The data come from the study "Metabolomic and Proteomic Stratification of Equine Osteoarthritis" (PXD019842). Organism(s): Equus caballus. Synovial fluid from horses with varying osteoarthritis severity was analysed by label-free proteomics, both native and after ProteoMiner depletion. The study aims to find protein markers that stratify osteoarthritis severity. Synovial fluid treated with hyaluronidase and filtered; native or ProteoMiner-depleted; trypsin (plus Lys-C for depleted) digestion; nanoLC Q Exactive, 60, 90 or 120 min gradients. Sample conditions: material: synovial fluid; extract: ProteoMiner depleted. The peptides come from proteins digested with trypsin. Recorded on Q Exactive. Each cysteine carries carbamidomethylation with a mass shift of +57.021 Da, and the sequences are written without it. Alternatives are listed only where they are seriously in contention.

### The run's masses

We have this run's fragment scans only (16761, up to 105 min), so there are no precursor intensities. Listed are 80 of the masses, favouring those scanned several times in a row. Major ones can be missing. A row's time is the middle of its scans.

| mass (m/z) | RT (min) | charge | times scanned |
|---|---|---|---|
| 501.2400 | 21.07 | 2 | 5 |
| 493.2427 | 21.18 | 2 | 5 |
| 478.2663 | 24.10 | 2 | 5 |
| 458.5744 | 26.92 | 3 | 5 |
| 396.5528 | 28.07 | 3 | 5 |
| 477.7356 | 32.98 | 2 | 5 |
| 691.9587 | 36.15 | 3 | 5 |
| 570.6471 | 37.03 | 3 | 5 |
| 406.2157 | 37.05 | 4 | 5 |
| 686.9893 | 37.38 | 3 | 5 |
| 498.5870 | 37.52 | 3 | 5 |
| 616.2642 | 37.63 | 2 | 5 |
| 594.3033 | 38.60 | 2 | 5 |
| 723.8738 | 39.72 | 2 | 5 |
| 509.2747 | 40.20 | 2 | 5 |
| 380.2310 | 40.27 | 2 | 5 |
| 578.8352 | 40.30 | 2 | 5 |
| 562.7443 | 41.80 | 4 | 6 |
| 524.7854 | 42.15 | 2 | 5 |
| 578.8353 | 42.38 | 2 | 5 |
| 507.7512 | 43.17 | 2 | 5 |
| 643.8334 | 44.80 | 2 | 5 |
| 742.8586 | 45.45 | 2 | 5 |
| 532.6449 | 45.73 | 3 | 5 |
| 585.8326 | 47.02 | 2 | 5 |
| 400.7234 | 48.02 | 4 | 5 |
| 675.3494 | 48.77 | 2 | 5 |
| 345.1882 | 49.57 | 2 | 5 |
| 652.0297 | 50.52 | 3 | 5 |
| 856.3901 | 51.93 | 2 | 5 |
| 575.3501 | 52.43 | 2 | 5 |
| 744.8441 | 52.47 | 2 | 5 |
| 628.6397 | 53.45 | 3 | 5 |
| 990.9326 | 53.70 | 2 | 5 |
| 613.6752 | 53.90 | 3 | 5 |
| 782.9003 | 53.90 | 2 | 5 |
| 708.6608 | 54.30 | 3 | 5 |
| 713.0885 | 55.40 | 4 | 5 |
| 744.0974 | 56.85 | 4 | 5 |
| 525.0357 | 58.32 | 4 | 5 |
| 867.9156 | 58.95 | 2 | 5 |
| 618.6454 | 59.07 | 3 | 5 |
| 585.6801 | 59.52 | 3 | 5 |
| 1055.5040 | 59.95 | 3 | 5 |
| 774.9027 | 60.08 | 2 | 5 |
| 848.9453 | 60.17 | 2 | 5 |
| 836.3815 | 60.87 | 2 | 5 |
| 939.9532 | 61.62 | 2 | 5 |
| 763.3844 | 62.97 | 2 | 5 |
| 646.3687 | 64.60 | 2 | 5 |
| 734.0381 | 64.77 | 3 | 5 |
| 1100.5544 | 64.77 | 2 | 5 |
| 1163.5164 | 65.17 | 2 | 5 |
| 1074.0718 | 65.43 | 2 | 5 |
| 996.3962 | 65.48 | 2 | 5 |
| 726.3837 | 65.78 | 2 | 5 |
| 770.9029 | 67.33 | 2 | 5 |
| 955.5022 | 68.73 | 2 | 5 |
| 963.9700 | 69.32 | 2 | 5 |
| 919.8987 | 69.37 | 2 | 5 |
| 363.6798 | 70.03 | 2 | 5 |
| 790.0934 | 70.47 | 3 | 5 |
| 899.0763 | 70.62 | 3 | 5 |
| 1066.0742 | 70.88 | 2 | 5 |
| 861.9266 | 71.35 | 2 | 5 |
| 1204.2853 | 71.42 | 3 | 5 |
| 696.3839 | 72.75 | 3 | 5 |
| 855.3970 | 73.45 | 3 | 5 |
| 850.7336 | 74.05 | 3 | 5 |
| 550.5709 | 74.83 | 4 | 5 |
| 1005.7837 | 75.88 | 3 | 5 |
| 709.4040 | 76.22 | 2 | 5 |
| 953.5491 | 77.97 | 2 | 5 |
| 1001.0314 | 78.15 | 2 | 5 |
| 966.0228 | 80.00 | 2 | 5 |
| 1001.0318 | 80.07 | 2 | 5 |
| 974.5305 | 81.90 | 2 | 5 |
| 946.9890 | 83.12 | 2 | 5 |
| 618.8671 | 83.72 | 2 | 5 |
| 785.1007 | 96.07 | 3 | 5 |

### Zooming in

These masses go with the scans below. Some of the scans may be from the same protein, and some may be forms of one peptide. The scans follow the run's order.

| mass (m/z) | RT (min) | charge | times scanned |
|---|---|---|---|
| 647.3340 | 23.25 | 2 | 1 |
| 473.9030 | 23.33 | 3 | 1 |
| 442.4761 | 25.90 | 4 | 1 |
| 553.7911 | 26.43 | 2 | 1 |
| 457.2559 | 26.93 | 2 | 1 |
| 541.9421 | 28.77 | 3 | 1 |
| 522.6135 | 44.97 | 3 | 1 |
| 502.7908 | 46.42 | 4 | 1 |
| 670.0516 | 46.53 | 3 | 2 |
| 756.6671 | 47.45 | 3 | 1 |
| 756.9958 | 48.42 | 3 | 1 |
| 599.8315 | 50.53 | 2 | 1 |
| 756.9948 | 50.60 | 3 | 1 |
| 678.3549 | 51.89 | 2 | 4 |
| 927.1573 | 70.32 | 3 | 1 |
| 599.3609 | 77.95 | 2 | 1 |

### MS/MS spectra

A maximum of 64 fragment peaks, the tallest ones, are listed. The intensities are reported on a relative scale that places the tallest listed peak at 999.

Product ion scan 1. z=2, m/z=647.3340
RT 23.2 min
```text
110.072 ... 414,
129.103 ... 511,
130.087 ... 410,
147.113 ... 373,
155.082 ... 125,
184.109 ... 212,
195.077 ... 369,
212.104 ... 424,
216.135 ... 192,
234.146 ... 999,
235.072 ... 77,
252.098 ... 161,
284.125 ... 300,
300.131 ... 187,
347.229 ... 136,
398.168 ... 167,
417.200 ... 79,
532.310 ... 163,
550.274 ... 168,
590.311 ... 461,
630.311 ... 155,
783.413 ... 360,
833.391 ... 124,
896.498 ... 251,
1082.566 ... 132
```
Proposed peptide: NPGELHNGQISK (firm, 99%)
Interpreted peaks:
Imm-H	110.072
y1-H2O	129.103
y1-NH3	130.087
y1	147.113
int PG	155.082
a2	184.109
b2-NH3	195.077
b2	212.104
y2-H2O	216.135
y2	234.146
b3-NH3	252.098
int PGE	284.125
int NGQ	300.131
y3	347.229
b4	398.168
y5	532.310
y11^2	590.311
y7	783.413
y8	896.498
y10	1082.566

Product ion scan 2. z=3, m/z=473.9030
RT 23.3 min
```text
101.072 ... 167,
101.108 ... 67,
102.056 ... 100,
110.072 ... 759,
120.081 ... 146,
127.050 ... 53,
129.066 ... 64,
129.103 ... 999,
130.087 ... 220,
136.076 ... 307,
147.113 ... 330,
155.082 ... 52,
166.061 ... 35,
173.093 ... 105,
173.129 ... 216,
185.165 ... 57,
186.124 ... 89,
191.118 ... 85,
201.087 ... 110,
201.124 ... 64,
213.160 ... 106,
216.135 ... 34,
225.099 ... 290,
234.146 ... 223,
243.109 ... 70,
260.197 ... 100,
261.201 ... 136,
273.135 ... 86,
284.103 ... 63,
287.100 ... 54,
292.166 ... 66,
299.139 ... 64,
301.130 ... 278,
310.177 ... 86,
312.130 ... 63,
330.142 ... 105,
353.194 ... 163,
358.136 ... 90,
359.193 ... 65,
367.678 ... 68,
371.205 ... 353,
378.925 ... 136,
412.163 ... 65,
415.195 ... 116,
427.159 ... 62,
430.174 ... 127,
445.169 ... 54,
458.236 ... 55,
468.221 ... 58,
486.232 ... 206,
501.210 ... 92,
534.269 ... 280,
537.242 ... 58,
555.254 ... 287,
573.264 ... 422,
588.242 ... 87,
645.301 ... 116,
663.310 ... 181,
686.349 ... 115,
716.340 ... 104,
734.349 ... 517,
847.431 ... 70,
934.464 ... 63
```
Proposed peptide: KDGGGASLAEYHSK (firm, 99%)
Interpreted peaks:
int GA-CO	101.072
a1	101.108
Imm-E	102.056
Imm-H	110.072
int GA	129.066
y1-H2O	129.103
y1-NH3	130.087
Imm-Y	136.076
y1	147.113
int AE-CO	173.093
int SL-CO	173.129
int AE	201.087
int SL	201.124
a2	216.135
int HS	225.099
y2	234.146
int GGGA	243.109
int YH-CO	273.135
int DGGG	287.100
int YH	301.130
y3-H2O	353.194
y6^2	367.678
y3	371.205
int EYH-H2O	412.163
b5	415.195
int EYH	430.174
a6	458.236
prec-NH3^3	468.221
b6	486.232
int AEYH	501.210
y4	534.269
b7-H2O	555.254
b7	573.264
y5-H2O	645.301
y5	663.310
b8	686.349
y6-H2O	716.340
y6	734.349
y7	847.431
y8	934.464

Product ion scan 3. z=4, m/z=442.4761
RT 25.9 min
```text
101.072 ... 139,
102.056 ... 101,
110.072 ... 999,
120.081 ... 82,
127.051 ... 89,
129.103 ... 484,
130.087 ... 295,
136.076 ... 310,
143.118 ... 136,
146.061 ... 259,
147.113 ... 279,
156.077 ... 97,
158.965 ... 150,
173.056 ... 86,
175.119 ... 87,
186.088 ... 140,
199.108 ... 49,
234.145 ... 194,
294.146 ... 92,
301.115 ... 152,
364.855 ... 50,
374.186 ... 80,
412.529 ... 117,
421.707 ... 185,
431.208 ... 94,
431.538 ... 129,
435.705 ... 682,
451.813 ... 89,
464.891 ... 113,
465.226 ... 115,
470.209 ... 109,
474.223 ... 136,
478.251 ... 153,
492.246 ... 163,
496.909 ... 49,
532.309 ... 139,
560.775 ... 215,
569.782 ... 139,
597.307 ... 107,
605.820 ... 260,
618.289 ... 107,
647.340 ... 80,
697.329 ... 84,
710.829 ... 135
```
Against scan 1, this peptide measures about 473.22 Da heavier. The peaks in common include that scan's y1, y2 and y5.
Proposed peptide: RCRNPGELHN[+0.9840]GQISK (firm, 99%)
Interpreted peaks:
Imm-Q	101.072
Imm-E	102.056
Imm-H	110.072
y1-H2O	129.103
y1-NH3	130.087
y1	147.113
int N[+0.9840]G	173.056
int GQ	186.088
y2	234.145
b4^2	294.146
int N[+0.9840]GQ	301.115
b9^3	374.186
b10^3	412.529
b11^3	431.538
b7^2	435.705
b12^3	474.223
b8^2	492.246
y5	532.309
b9^2	560.775
b10^2	618.289
y6	647.340
b12^2	710.829

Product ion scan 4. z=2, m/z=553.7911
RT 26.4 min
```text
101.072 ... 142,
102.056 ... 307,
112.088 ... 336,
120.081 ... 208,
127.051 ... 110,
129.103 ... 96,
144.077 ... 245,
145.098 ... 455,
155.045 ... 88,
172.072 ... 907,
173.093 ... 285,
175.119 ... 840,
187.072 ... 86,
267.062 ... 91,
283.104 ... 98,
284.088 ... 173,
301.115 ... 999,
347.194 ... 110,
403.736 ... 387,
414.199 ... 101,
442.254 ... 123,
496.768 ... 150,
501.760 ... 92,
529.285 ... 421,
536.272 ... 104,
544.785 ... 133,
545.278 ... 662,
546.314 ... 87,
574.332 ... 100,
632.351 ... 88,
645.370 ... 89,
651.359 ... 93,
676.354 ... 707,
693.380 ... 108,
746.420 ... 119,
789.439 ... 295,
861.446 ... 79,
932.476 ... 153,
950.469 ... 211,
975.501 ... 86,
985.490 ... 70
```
Proposed peptide: NGEIFSQRR (firm, 99%)
Interpreted peaks:
Imm-Q	101.072
Imm-E	102.056
Imm-R-NH3	112.088
Imm-F	120.081
a2	144.077
b2-NH3	155.045
b2	172.072
y1	175.119
int GE	187.072
b3-H2O	283.104
b3-NH3	284.088
b3	301.115
y5^2	347.194
y6^2	403.736
b4	414.199
y3-NH3	442.254
y8^2	496.768
y4-NH3	529.285
prec-H2O^2	544.785
prec-NH3^2	545.278
y4	546.314
y5-NH3	676.354
y5	693.380
y6-NH3	789.439
y8-NH3	975.501

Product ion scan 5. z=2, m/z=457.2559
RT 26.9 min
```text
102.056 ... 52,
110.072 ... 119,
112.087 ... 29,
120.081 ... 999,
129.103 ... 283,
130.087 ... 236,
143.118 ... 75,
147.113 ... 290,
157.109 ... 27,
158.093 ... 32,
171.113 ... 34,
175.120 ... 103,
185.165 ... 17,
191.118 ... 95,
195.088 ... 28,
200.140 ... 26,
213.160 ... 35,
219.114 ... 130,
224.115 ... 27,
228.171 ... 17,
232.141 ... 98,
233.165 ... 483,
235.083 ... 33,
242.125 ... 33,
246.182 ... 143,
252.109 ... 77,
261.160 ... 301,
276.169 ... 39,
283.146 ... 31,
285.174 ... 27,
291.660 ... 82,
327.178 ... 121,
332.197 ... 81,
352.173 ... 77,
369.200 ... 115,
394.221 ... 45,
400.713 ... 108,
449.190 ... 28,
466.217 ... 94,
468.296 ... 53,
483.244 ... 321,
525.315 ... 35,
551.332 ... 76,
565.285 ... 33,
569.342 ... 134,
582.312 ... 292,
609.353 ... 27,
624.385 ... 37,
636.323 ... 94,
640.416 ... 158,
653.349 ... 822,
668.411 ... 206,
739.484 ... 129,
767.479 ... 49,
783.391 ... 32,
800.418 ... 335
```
Proposed peptide: IFAVNHGR (firm, 99%)
Interpreted peaks:
Imm-H	110.072
Imm-R-NH3	112.087
Imm-F	120.081
int AV-CO	143.118
y1-H2O	157.109
y1-NH3	158.093
int AV	171.113
y1	175.120
int FA-CO	191.118
int HG	195.088
int FA	219.114
int NH-CO	224.115
y2	232.141
a2	233.165
y4^2	242.125
int NH	252.109
b2	261.160
y5-NH3^2	283.146
y5^2	291.660
y6^2	327.178
b3	332.197
y3-NH3	352.173
y3	369.200
y7^2	400.713
y4-NH3	466.217
y4	483.244
y5-NH3	565.285
y5	582.312
y6-NH3	636.323
y6	653.349
y7-NH3	783.391
y7	800.418

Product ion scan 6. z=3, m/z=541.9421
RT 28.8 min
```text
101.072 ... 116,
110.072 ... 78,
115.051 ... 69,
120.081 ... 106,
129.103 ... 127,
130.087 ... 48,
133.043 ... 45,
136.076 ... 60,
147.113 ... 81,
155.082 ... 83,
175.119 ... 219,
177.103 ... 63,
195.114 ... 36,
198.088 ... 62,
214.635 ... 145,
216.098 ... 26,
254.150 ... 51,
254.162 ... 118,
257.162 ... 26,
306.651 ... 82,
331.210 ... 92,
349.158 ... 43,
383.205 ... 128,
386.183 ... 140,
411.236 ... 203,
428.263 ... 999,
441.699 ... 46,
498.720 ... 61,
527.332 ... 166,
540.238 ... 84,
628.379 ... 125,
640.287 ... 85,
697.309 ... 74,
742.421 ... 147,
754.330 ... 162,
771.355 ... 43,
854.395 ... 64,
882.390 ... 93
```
Proposed peptide: PREPCGGQNTVPGVR (firm, 99%)
Interpreted peaks:
Imm-Q	101.072
int GG	115.051
Imm-C(cam)	133.043
int PG	155.082
y1	175.119
int NT-H2O	198.088
y4^2	214.635
int NT	216.098
int VPG	254.150
b2	254.162
y2-NH3	257.162
y3	331.210
b6^2	349.158
b3	383.205
y4-NH3	411.236
y4	428.263
b8^2	441.699
b9^2	498.720
y5	527.332
b10-H2O^2	540.238
y6	628.379
b5	640.287
b6	697.309
y7	742.421
b7	754.330
a8	854.395
b8	882.390

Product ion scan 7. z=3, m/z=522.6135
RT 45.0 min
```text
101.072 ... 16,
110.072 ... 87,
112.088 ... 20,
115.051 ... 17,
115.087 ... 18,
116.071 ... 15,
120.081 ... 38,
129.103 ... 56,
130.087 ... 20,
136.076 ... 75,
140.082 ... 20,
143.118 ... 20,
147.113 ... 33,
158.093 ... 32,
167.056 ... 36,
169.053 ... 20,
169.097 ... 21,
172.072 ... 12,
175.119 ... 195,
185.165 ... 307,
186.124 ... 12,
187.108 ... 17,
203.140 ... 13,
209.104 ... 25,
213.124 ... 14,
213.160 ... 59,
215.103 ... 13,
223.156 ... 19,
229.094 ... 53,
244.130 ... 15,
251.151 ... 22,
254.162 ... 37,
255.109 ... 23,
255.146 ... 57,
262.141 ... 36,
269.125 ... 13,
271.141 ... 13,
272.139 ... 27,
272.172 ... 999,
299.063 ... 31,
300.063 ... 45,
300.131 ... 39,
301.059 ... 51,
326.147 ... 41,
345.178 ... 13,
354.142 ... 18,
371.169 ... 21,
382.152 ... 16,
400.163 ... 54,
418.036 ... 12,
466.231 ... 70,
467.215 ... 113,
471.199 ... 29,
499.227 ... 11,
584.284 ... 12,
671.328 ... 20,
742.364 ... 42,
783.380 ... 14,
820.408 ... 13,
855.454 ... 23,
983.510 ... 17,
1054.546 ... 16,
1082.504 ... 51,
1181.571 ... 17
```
Proposed peptide: IVGGNAAQLAHFDPR (firm, 99%)
Interpreted peaks:
Imm-Q	101.072
Imm-H	110.072
Imm-R-NH3	112.088
int GG	115.051
Imm-F	120.081
y1-NH3	158.093
int GN	172.072
y1	175.119
a2	185.165
int AH	209.104
b2	213.160
int GGN	229.094
y2-H2O	254.162
y2-NH3	255.146
int AAQ	271.141
y2	272.172
int GGNA	300.131
int HFD	400.163
int AHFD	471.199
y5	671.328
y6	742.364
y7	855.454
y8	983.510
y9	1054.546

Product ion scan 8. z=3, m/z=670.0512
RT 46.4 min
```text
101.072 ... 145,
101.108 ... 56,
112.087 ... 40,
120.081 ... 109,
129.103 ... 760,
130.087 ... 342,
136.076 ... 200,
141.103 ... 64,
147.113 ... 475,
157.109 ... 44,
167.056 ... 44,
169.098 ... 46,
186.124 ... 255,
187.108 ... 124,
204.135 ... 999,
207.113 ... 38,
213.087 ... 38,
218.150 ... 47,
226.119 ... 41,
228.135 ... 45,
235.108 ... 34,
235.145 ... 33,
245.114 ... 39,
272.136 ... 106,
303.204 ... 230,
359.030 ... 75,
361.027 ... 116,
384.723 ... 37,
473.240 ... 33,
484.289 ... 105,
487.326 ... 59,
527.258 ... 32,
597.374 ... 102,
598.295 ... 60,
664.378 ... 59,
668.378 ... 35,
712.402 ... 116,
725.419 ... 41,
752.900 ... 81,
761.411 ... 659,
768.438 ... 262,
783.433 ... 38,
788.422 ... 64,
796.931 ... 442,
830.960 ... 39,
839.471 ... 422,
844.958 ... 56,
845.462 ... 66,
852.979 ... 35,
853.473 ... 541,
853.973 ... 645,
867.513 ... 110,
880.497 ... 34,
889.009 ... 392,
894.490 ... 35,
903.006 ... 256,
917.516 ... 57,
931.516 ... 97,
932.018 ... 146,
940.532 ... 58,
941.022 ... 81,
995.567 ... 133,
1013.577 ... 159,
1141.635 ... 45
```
Proposed peptide: RDVLLNGVQPSRADALVGK (firm, 99%)
Interpreted peaks:
Imm-Q	101.072
Imm-K	101.108
Imm-R-NH3	112.087
y1-H2O	129.103
y1-NH3	130.087
y1	147.113
y2-H2O	186.124
y2-NH3	187.108
y2	204.135
int QP	226.119
int LN	228.135
b2	272.136
y3	303.204
b7^2	384.723
b4	484.289
y5	487.326
int PSRAD	527.258
b5	597.374
int PSRADA	598.295
prec-NH3^3	664.378
b12^2	668.378
b14-NH3^2	752.900
b14^2	761.411
b7	768.438
b15-NH3^2	788.422
b15^2	796.931
b16-NH3^2	844.958
b16-NH3^2 isotope	845.462
b16^2	853.473
b16^2 isotope	853.973
b8	867.513
b17-NH3^2	894.490
b17^2	903.006
y18-H2O^2	917.516
b18^2	931.516
b18^2 isotope	932.018
b9	995.567
y10	1013.577
y11	1141.635

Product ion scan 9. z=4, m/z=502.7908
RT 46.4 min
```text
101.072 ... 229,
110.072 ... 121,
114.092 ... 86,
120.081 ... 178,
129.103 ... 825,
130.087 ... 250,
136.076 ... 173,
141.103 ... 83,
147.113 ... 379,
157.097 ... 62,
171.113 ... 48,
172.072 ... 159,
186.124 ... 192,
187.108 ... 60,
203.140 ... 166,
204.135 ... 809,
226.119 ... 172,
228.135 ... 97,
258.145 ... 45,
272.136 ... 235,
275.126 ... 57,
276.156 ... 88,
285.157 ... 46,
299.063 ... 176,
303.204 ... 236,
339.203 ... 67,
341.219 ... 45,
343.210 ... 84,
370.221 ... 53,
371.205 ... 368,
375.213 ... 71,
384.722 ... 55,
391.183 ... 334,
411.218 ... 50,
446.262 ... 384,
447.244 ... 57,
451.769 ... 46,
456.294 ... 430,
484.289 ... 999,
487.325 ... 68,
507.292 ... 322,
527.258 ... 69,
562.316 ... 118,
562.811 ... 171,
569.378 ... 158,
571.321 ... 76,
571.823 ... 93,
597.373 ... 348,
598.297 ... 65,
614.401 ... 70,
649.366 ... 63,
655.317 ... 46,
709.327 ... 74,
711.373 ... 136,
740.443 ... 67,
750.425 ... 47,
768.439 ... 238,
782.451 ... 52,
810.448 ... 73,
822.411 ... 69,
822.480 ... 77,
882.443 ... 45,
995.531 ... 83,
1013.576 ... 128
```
The same neutral mass as scan 8, in a different charge state and at about the same time. Shared peaks include that scan's b5, b7, b7^2, y1, y2, y3, y5 and y10.
Proposed peptide: RDVLLNGVQPSRADALVGK (firm, 99%)
Interpreted peaks:
Imm-Q	101.072
y1-H2O	129.103
y1-NH3	130.087
y1	147.113
int GV	157.097
int NG	172.072
y2-H2O	186.124
y2-NH3	187.108
y2	204.135
int QP	226.119
int LN	228.135
b2	272.136
int LNG	285.157
y3	303.204
int LLN	341.219
a3	343.210
b3	371.205
b7^2	384.722
a4	456.294
b4	484.289
y5	487.325
y10^2	507.292
int PSRAD	527.258
y11-H2O^2	562.316
y11-NH3^2	562.811
a5	569.378
y11^2	571.321
y11^2 isotope	571.823
b5	597.373
int PSRADA	598.297
y13^2	649.366
a7	740.443
b7-H2O	750.425
b7	768.439
y10	1013.576

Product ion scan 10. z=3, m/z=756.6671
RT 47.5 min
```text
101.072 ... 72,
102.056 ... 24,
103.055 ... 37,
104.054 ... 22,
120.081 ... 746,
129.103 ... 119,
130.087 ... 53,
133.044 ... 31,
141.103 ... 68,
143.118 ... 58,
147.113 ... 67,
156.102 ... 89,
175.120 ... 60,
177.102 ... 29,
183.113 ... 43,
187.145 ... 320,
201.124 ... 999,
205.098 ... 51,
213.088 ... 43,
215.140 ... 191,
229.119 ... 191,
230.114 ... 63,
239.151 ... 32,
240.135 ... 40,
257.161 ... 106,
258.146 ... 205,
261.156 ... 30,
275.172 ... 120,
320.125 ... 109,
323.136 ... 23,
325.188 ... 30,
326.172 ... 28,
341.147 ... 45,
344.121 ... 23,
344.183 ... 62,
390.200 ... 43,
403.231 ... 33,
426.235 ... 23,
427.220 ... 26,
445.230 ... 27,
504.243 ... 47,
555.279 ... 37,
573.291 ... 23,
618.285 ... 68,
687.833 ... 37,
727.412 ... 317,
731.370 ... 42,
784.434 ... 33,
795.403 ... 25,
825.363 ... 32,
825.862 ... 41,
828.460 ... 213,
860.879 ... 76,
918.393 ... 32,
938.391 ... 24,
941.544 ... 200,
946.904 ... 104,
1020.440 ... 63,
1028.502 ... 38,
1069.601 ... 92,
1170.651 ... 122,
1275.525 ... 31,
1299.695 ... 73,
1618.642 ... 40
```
Proposed peptide: DIFGDACDNCRNVLNNDQK (firm, 99%)
Interpreted peaks:
Imm-Q	101.072
Imm-F	120.081
y1-H2O	129.103
y1-NH3	130.087
Imm-C(cam)	133.044
y1	147.113
int FG-CO	177.102
a2	201.124
int FG	205.098
b2	229.119
y2-H2O	257.161
y2-NH3	258.146
y2	275.172
int FGD	320.125
int NND	344.121
y3	390.200
y4	504.243
y5	618.285
y11^2	687.833
y6	731.370
y13^2	825.363
b14^2	825.862
y14^2	860.879
y15^2	918.393
y16-NH3^2	938.391
y16^2	946.904
y17^2	1020.440

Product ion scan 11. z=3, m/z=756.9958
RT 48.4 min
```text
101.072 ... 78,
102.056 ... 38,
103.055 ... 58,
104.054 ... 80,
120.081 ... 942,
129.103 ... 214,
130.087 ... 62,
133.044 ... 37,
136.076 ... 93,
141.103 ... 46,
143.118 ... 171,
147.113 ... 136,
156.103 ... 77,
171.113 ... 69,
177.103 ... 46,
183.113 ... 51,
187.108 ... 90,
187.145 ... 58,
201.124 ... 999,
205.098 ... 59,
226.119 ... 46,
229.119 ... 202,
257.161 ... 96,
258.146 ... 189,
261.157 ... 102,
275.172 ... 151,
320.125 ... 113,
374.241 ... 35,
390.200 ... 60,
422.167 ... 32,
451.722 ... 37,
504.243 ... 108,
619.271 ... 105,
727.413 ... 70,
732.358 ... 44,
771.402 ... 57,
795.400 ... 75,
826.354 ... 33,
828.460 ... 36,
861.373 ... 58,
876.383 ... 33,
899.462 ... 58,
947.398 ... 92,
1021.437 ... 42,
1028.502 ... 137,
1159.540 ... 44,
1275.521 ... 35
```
Relative to scan 10, this peptide measures about 0.99 Da heavier. The peaks in common include scan 10's b2, y1, y2, y3 and y4. Moved by the same mass, divided by the ion's charge: that scan's y6 to 732.358, y14^2 to 861.373, y16^2 to 947.398.
Proposed peptide: DIFGDACDNCRNVLN[+0.9840]NDQK (good, 85%); DIFGDACDNCRNVLNN[+0.9840]DQK (speculative, 10%)
Interpreted peaks (first sequence):
Imm-Q	101.072
Imm-F	120.081
y1-H2O	129.103
y1-NH3	130.087
Imm-C(cam)	133.044
y1	147.113
int FG-CO	177.103
a2	201.124
int FG	205.098
b2	229.119
y2-H2O	257.161
y2-NH3	258.146
y2	275.172
int FGD	320.125
y3	390.200
y4	504.243
b6	619.271
y6	732.358
y14^2	861.373
y16^2	947.398

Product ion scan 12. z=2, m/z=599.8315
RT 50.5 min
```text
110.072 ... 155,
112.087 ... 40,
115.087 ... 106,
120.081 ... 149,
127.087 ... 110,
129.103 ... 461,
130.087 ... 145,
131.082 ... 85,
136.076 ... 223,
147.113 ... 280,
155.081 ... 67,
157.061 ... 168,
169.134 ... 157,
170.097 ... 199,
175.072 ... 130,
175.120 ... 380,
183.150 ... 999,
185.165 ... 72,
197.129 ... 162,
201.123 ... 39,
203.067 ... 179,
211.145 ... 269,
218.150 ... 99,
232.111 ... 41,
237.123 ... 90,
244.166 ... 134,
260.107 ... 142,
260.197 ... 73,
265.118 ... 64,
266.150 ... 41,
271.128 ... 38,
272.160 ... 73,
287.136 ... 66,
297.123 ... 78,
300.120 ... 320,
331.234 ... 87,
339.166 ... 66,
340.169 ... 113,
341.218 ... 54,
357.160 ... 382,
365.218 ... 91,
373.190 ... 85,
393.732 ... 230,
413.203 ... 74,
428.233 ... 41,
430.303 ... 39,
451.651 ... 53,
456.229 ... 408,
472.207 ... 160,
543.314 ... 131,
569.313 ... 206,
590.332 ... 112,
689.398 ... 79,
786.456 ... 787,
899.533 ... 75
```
Proposed peptide: SDPLPVCVIAK (firm, 99%)
Interpreted peaks:
y1-H2O	129.103
y1-NH3	130.087
y1	147.113
a2	175.072
y2-NH3	201.123
b2	203.067
y2	218.150
b3	300.120
y3	331.234
int PVC	357.160
int CVI	373.190
y7^2	393.732
b4	413.203
y4	430.303
int PVCV	456.229
int PVCVI	569.313
y5	590.332
y6	689.398
y7	786.456
y8	899.533

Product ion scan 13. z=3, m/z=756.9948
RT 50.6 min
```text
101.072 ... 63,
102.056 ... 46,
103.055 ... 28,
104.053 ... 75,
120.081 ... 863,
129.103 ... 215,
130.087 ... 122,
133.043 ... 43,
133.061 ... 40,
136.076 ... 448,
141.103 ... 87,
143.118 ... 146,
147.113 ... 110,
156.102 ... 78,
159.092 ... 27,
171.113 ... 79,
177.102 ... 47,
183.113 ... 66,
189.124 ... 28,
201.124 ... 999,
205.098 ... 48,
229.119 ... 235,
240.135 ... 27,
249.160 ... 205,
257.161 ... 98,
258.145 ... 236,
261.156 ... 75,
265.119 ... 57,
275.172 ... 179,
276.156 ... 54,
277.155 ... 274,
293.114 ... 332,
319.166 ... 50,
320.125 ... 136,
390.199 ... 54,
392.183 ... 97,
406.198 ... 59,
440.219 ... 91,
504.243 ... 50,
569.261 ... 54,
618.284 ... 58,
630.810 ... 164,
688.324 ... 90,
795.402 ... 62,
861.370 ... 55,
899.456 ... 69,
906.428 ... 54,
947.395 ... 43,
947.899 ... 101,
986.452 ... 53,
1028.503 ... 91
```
The same precursor as scan 11, but 2 min later. A modification may sit on another residue here, which would move the fragments between the two sites. Shared peaks include scan 11's b2, y1, y2, y3, y4, y14^2 and y16^2.
Proposed peptide: DIFGDACDN[+0.9840]CRNVLNNDQK (good, 90%); DIFGDACDNCRN[+0.9840]VLNNDQK (speculative, 5%)
Interpreted peaks (first sequence):
Imm-Q	101.072
Imm-F	120.081
y1-H2O	129.103
y1-NH3	130.087
Imm-C(cam)	133.043
y1	147.113
int FG-CO	177.102
a2	201.124
int FG	205.098
b2	229.119
y2-H2O	257.161
y2-NH3	258.145
y2	275.172
int FGD	320.125
y3	390.199
y4	504.243
y5	618.284
y10^2	630.810
y11^2	688.324
y14^2	861.370
y16^2	947.395

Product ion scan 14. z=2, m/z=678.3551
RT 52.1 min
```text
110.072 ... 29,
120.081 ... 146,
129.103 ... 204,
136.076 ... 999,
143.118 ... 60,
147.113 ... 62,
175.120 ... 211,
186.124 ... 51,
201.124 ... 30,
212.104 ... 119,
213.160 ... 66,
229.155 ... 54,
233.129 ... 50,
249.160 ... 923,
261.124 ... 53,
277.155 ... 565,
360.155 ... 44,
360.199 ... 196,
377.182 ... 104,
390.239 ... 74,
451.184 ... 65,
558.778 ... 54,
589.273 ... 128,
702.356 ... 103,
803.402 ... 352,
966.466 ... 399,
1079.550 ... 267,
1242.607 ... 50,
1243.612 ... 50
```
Proposed peptide: IYLYTLNDNAR (firm, 99%)
Interpreted peaks:
Imm-Y	136.076
y1	175.120
a2	249.160
b2	277.155
y3	360.199
b3	390.239
y5	589.273
y6	702.356
y7	803.402
y8	966.466
y9	1079.550
y10	1242.607
y10 isotope	1243.612

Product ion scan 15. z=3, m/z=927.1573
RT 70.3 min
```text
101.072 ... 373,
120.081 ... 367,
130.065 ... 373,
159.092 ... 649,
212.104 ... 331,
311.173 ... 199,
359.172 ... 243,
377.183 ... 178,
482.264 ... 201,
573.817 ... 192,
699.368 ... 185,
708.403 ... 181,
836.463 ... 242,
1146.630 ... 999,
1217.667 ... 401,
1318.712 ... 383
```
Proposed peptide: FTQVTPTSLTAQWTAPNVQLTGYRV (good, 90%)
Interpreted peaks:
Imm-Q	101.072
Imm-F	120.081
Imm-W	159.092
int PN	212.104
int PNV	311.173
b3-H2O	359.172
b3	377.183
y10^2	573.817
y6	708.403
y7	836.463
y10	1146.630
y11	1217.667
y12	1318.712

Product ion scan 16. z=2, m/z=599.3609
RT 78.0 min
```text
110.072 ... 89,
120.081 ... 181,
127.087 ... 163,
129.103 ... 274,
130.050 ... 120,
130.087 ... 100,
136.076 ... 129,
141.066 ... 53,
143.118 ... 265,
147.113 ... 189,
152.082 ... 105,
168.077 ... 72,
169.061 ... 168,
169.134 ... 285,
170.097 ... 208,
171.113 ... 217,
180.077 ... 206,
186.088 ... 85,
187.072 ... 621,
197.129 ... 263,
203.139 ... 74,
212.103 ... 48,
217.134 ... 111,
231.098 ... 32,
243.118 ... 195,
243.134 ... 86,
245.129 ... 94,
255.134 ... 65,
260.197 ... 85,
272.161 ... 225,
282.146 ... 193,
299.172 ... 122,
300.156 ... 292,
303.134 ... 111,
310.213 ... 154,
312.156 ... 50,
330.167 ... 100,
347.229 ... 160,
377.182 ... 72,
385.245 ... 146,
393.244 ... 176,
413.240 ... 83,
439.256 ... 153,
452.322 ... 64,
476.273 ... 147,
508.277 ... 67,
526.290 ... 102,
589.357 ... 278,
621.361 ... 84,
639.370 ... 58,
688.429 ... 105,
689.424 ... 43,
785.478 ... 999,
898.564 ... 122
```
Proposed peptide: Q[+0.9840]GLLPVLESLK (firm, 98%)
Interpreted peaks:
y1-H2O	129.103
y1-NH3	130.087
int GL-CO	143.118
y1	147.113
b2-H2O	169.061
int PV-CO	169.134
int GL	171.113
b2	187.072
int PV	197.129
int LE	243.134
y2	260.197
a3	272.161
b3-H2O	282.146
b3	300.156
int LPV	310.213
int LES-H2O	312.156
int LES	330.167
y3	347.229
a4	385.245
y7^2	393.244
b4	413.240
int PVLE	439.256
y4	476.273
int PVLES	526.290
y5	589.357
int PVLESL	639.370
y6	688.429
y7	785.478
y8	898.564

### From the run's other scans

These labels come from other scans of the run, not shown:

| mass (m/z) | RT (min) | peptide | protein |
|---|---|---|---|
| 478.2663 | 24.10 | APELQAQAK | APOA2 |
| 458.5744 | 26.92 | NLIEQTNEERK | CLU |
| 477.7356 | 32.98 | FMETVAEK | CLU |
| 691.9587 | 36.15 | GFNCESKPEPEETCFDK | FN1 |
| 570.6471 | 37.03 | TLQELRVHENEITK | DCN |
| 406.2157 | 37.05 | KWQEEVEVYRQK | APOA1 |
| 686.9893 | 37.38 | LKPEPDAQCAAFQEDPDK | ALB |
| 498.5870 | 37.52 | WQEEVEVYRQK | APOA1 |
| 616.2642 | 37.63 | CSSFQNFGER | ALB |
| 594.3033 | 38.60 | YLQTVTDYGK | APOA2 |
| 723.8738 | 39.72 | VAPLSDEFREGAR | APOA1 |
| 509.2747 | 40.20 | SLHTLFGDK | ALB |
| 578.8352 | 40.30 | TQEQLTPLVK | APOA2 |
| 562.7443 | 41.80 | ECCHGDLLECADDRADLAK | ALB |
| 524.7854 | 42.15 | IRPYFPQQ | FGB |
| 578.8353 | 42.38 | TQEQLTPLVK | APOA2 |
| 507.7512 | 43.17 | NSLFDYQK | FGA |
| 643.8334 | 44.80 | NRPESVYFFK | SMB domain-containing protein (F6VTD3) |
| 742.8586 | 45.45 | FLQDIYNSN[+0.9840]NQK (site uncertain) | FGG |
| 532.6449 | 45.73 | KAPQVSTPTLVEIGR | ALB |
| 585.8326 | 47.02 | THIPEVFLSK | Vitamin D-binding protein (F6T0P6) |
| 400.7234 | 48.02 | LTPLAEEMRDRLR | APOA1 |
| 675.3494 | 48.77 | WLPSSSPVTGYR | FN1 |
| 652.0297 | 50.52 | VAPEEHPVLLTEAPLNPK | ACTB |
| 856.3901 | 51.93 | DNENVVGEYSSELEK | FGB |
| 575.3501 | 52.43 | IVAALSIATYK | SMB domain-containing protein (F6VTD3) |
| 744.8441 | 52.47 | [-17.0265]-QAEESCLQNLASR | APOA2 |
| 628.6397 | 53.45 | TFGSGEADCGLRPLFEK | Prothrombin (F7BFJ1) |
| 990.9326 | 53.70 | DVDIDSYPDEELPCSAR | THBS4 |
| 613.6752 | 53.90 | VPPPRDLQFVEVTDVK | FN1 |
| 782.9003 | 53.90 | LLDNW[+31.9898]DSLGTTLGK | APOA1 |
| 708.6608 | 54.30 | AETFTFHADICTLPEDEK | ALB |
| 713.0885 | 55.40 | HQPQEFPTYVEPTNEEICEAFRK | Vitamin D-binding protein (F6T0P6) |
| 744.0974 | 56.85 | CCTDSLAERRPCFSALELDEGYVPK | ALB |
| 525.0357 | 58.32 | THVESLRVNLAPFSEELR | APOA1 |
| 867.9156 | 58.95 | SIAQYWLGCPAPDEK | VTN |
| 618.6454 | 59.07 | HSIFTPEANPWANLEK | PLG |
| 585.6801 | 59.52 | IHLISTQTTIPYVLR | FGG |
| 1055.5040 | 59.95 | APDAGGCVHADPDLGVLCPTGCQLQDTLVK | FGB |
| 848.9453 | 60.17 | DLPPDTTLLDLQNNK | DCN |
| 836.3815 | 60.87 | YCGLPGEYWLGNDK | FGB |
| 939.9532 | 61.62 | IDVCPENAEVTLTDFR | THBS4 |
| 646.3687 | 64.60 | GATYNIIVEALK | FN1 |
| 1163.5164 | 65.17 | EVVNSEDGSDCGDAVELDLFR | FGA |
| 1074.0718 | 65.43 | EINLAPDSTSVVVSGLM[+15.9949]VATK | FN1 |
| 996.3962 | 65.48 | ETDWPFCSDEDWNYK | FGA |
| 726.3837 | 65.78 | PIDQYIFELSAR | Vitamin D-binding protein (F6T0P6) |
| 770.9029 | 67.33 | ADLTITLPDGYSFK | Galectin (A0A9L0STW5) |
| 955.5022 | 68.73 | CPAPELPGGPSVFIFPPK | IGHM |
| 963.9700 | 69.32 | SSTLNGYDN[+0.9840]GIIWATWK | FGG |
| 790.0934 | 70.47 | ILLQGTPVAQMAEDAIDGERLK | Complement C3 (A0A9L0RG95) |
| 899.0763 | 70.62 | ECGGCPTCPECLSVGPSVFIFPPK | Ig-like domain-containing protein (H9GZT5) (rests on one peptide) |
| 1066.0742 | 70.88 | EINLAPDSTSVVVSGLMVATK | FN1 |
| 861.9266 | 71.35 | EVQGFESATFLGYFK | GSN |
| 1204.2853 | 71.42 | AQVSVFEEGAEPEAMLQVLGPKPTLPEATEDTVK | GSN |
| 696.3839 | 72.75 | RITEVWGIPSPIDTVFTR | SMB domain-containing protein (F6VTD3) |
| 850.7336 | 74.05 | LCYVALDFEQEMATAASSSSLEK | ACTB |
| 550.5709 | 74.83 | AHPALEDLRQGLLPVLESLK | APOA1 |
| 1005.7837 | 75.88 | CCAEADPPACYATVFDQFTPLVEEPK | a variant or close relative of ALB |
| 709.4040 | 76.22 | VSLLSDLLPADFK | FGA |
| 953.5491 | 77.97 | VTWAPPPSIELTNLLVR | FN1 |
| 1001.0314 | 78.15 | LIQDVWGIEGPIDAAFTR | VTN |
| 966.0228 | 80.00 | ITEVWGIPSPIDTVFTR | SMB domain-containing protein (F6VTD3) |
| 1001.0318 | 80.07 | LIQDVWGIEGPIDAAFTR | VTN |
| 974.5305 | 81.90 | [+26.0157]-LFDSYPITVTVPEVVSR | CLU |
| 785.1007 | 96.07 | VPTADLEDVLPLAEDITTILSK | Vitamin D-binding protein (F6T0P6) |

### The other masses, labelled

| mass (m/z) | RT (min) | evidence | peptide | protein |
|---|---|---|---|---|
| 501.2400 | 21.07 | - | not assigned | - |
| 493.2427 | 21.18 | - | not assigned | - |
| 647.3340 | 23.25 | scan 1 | NPGELHNGQISK | C4BPA |
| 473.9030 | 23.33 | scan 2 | KDGGGASLAEYHSK | APOA1 |
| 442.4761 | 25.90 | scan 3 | RCRNPGELHN[+0.9840]GQISK | C4BPA |
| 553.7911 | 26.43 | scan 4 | NGEIFSQRR | C4BPA |
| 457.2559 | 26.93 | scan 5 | IFAVNHGR | FN1 |
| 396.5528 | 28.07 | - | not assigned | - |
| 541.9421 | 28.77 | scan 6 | PREPCGGQNTVPGVR | HAPLN1 |
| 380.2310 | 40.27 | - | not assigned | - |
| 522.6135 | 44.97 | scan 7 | IVGGNAAQLAHFDPR | GPD1 |
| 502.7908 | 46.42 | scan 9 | RDVLLNGVQPSRADALVGK | Complement C3 (A0A9L0RG95) |
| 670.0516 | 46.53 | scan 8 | RDVLLNGVQPSRADALVGK | Complement C3 (A0A9L0RG95) |
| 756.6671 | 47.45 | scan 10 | DIFGDACDNCRNVLNNDQK | THBS4 |
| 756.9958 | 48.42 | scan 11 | DIFGDACDNCRNVLN[+0.9840]NDQK (site uncertain) | THBS4 |
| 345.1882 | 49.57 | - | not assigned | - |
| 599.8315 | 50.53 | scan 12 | SDPLPVCVIAK | C4BPA |
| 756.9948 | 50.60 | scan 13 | DIFGDACDN[+0.9840]CRNVLNNDQK (site uncertain) | THBS4 |
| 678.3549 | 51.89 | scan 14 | IYLYTLNDNAR | FN1 |
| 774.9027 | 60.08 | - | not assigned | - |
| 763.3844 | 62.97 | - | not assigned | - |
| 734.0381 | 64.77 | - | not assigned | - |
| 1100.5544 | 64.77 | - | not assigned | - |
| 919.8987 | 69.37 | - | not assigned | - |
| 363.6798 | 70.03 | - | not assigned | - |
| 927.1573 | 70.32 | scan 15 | FTQVTPTSLTAQWTAPNVQLTGYRV | FN1 |
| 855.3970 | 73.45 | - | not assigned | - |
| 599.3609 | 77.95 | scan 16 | Q[+0.9840]GLLPVLESLK | APOA1 |
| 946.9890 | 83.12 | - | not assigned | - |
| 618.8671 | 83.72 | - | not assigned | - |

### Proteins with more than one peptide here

- Scans 1, 3, 4 and 12: 4 peptides of Complement component 4 binding protein alpha (C4BPA, A0A3Q2HVB6). These scans cover residues 230-244, 281-291 and 492-500 of its 714 residues.
- Scans 2 and 16: 2 peptides of Apolipoprotein A-I (APOA1, A0A9L0RR06). These scans cover residues 190-203 and 224-234 of its 251 residues.
- Scans 5, 14 and 15: 3 peptides of Fibronectin (FN1, Q28377). These scans cover residues 977-984, 1821-1845 and 1972-1982 of its 2477 residues.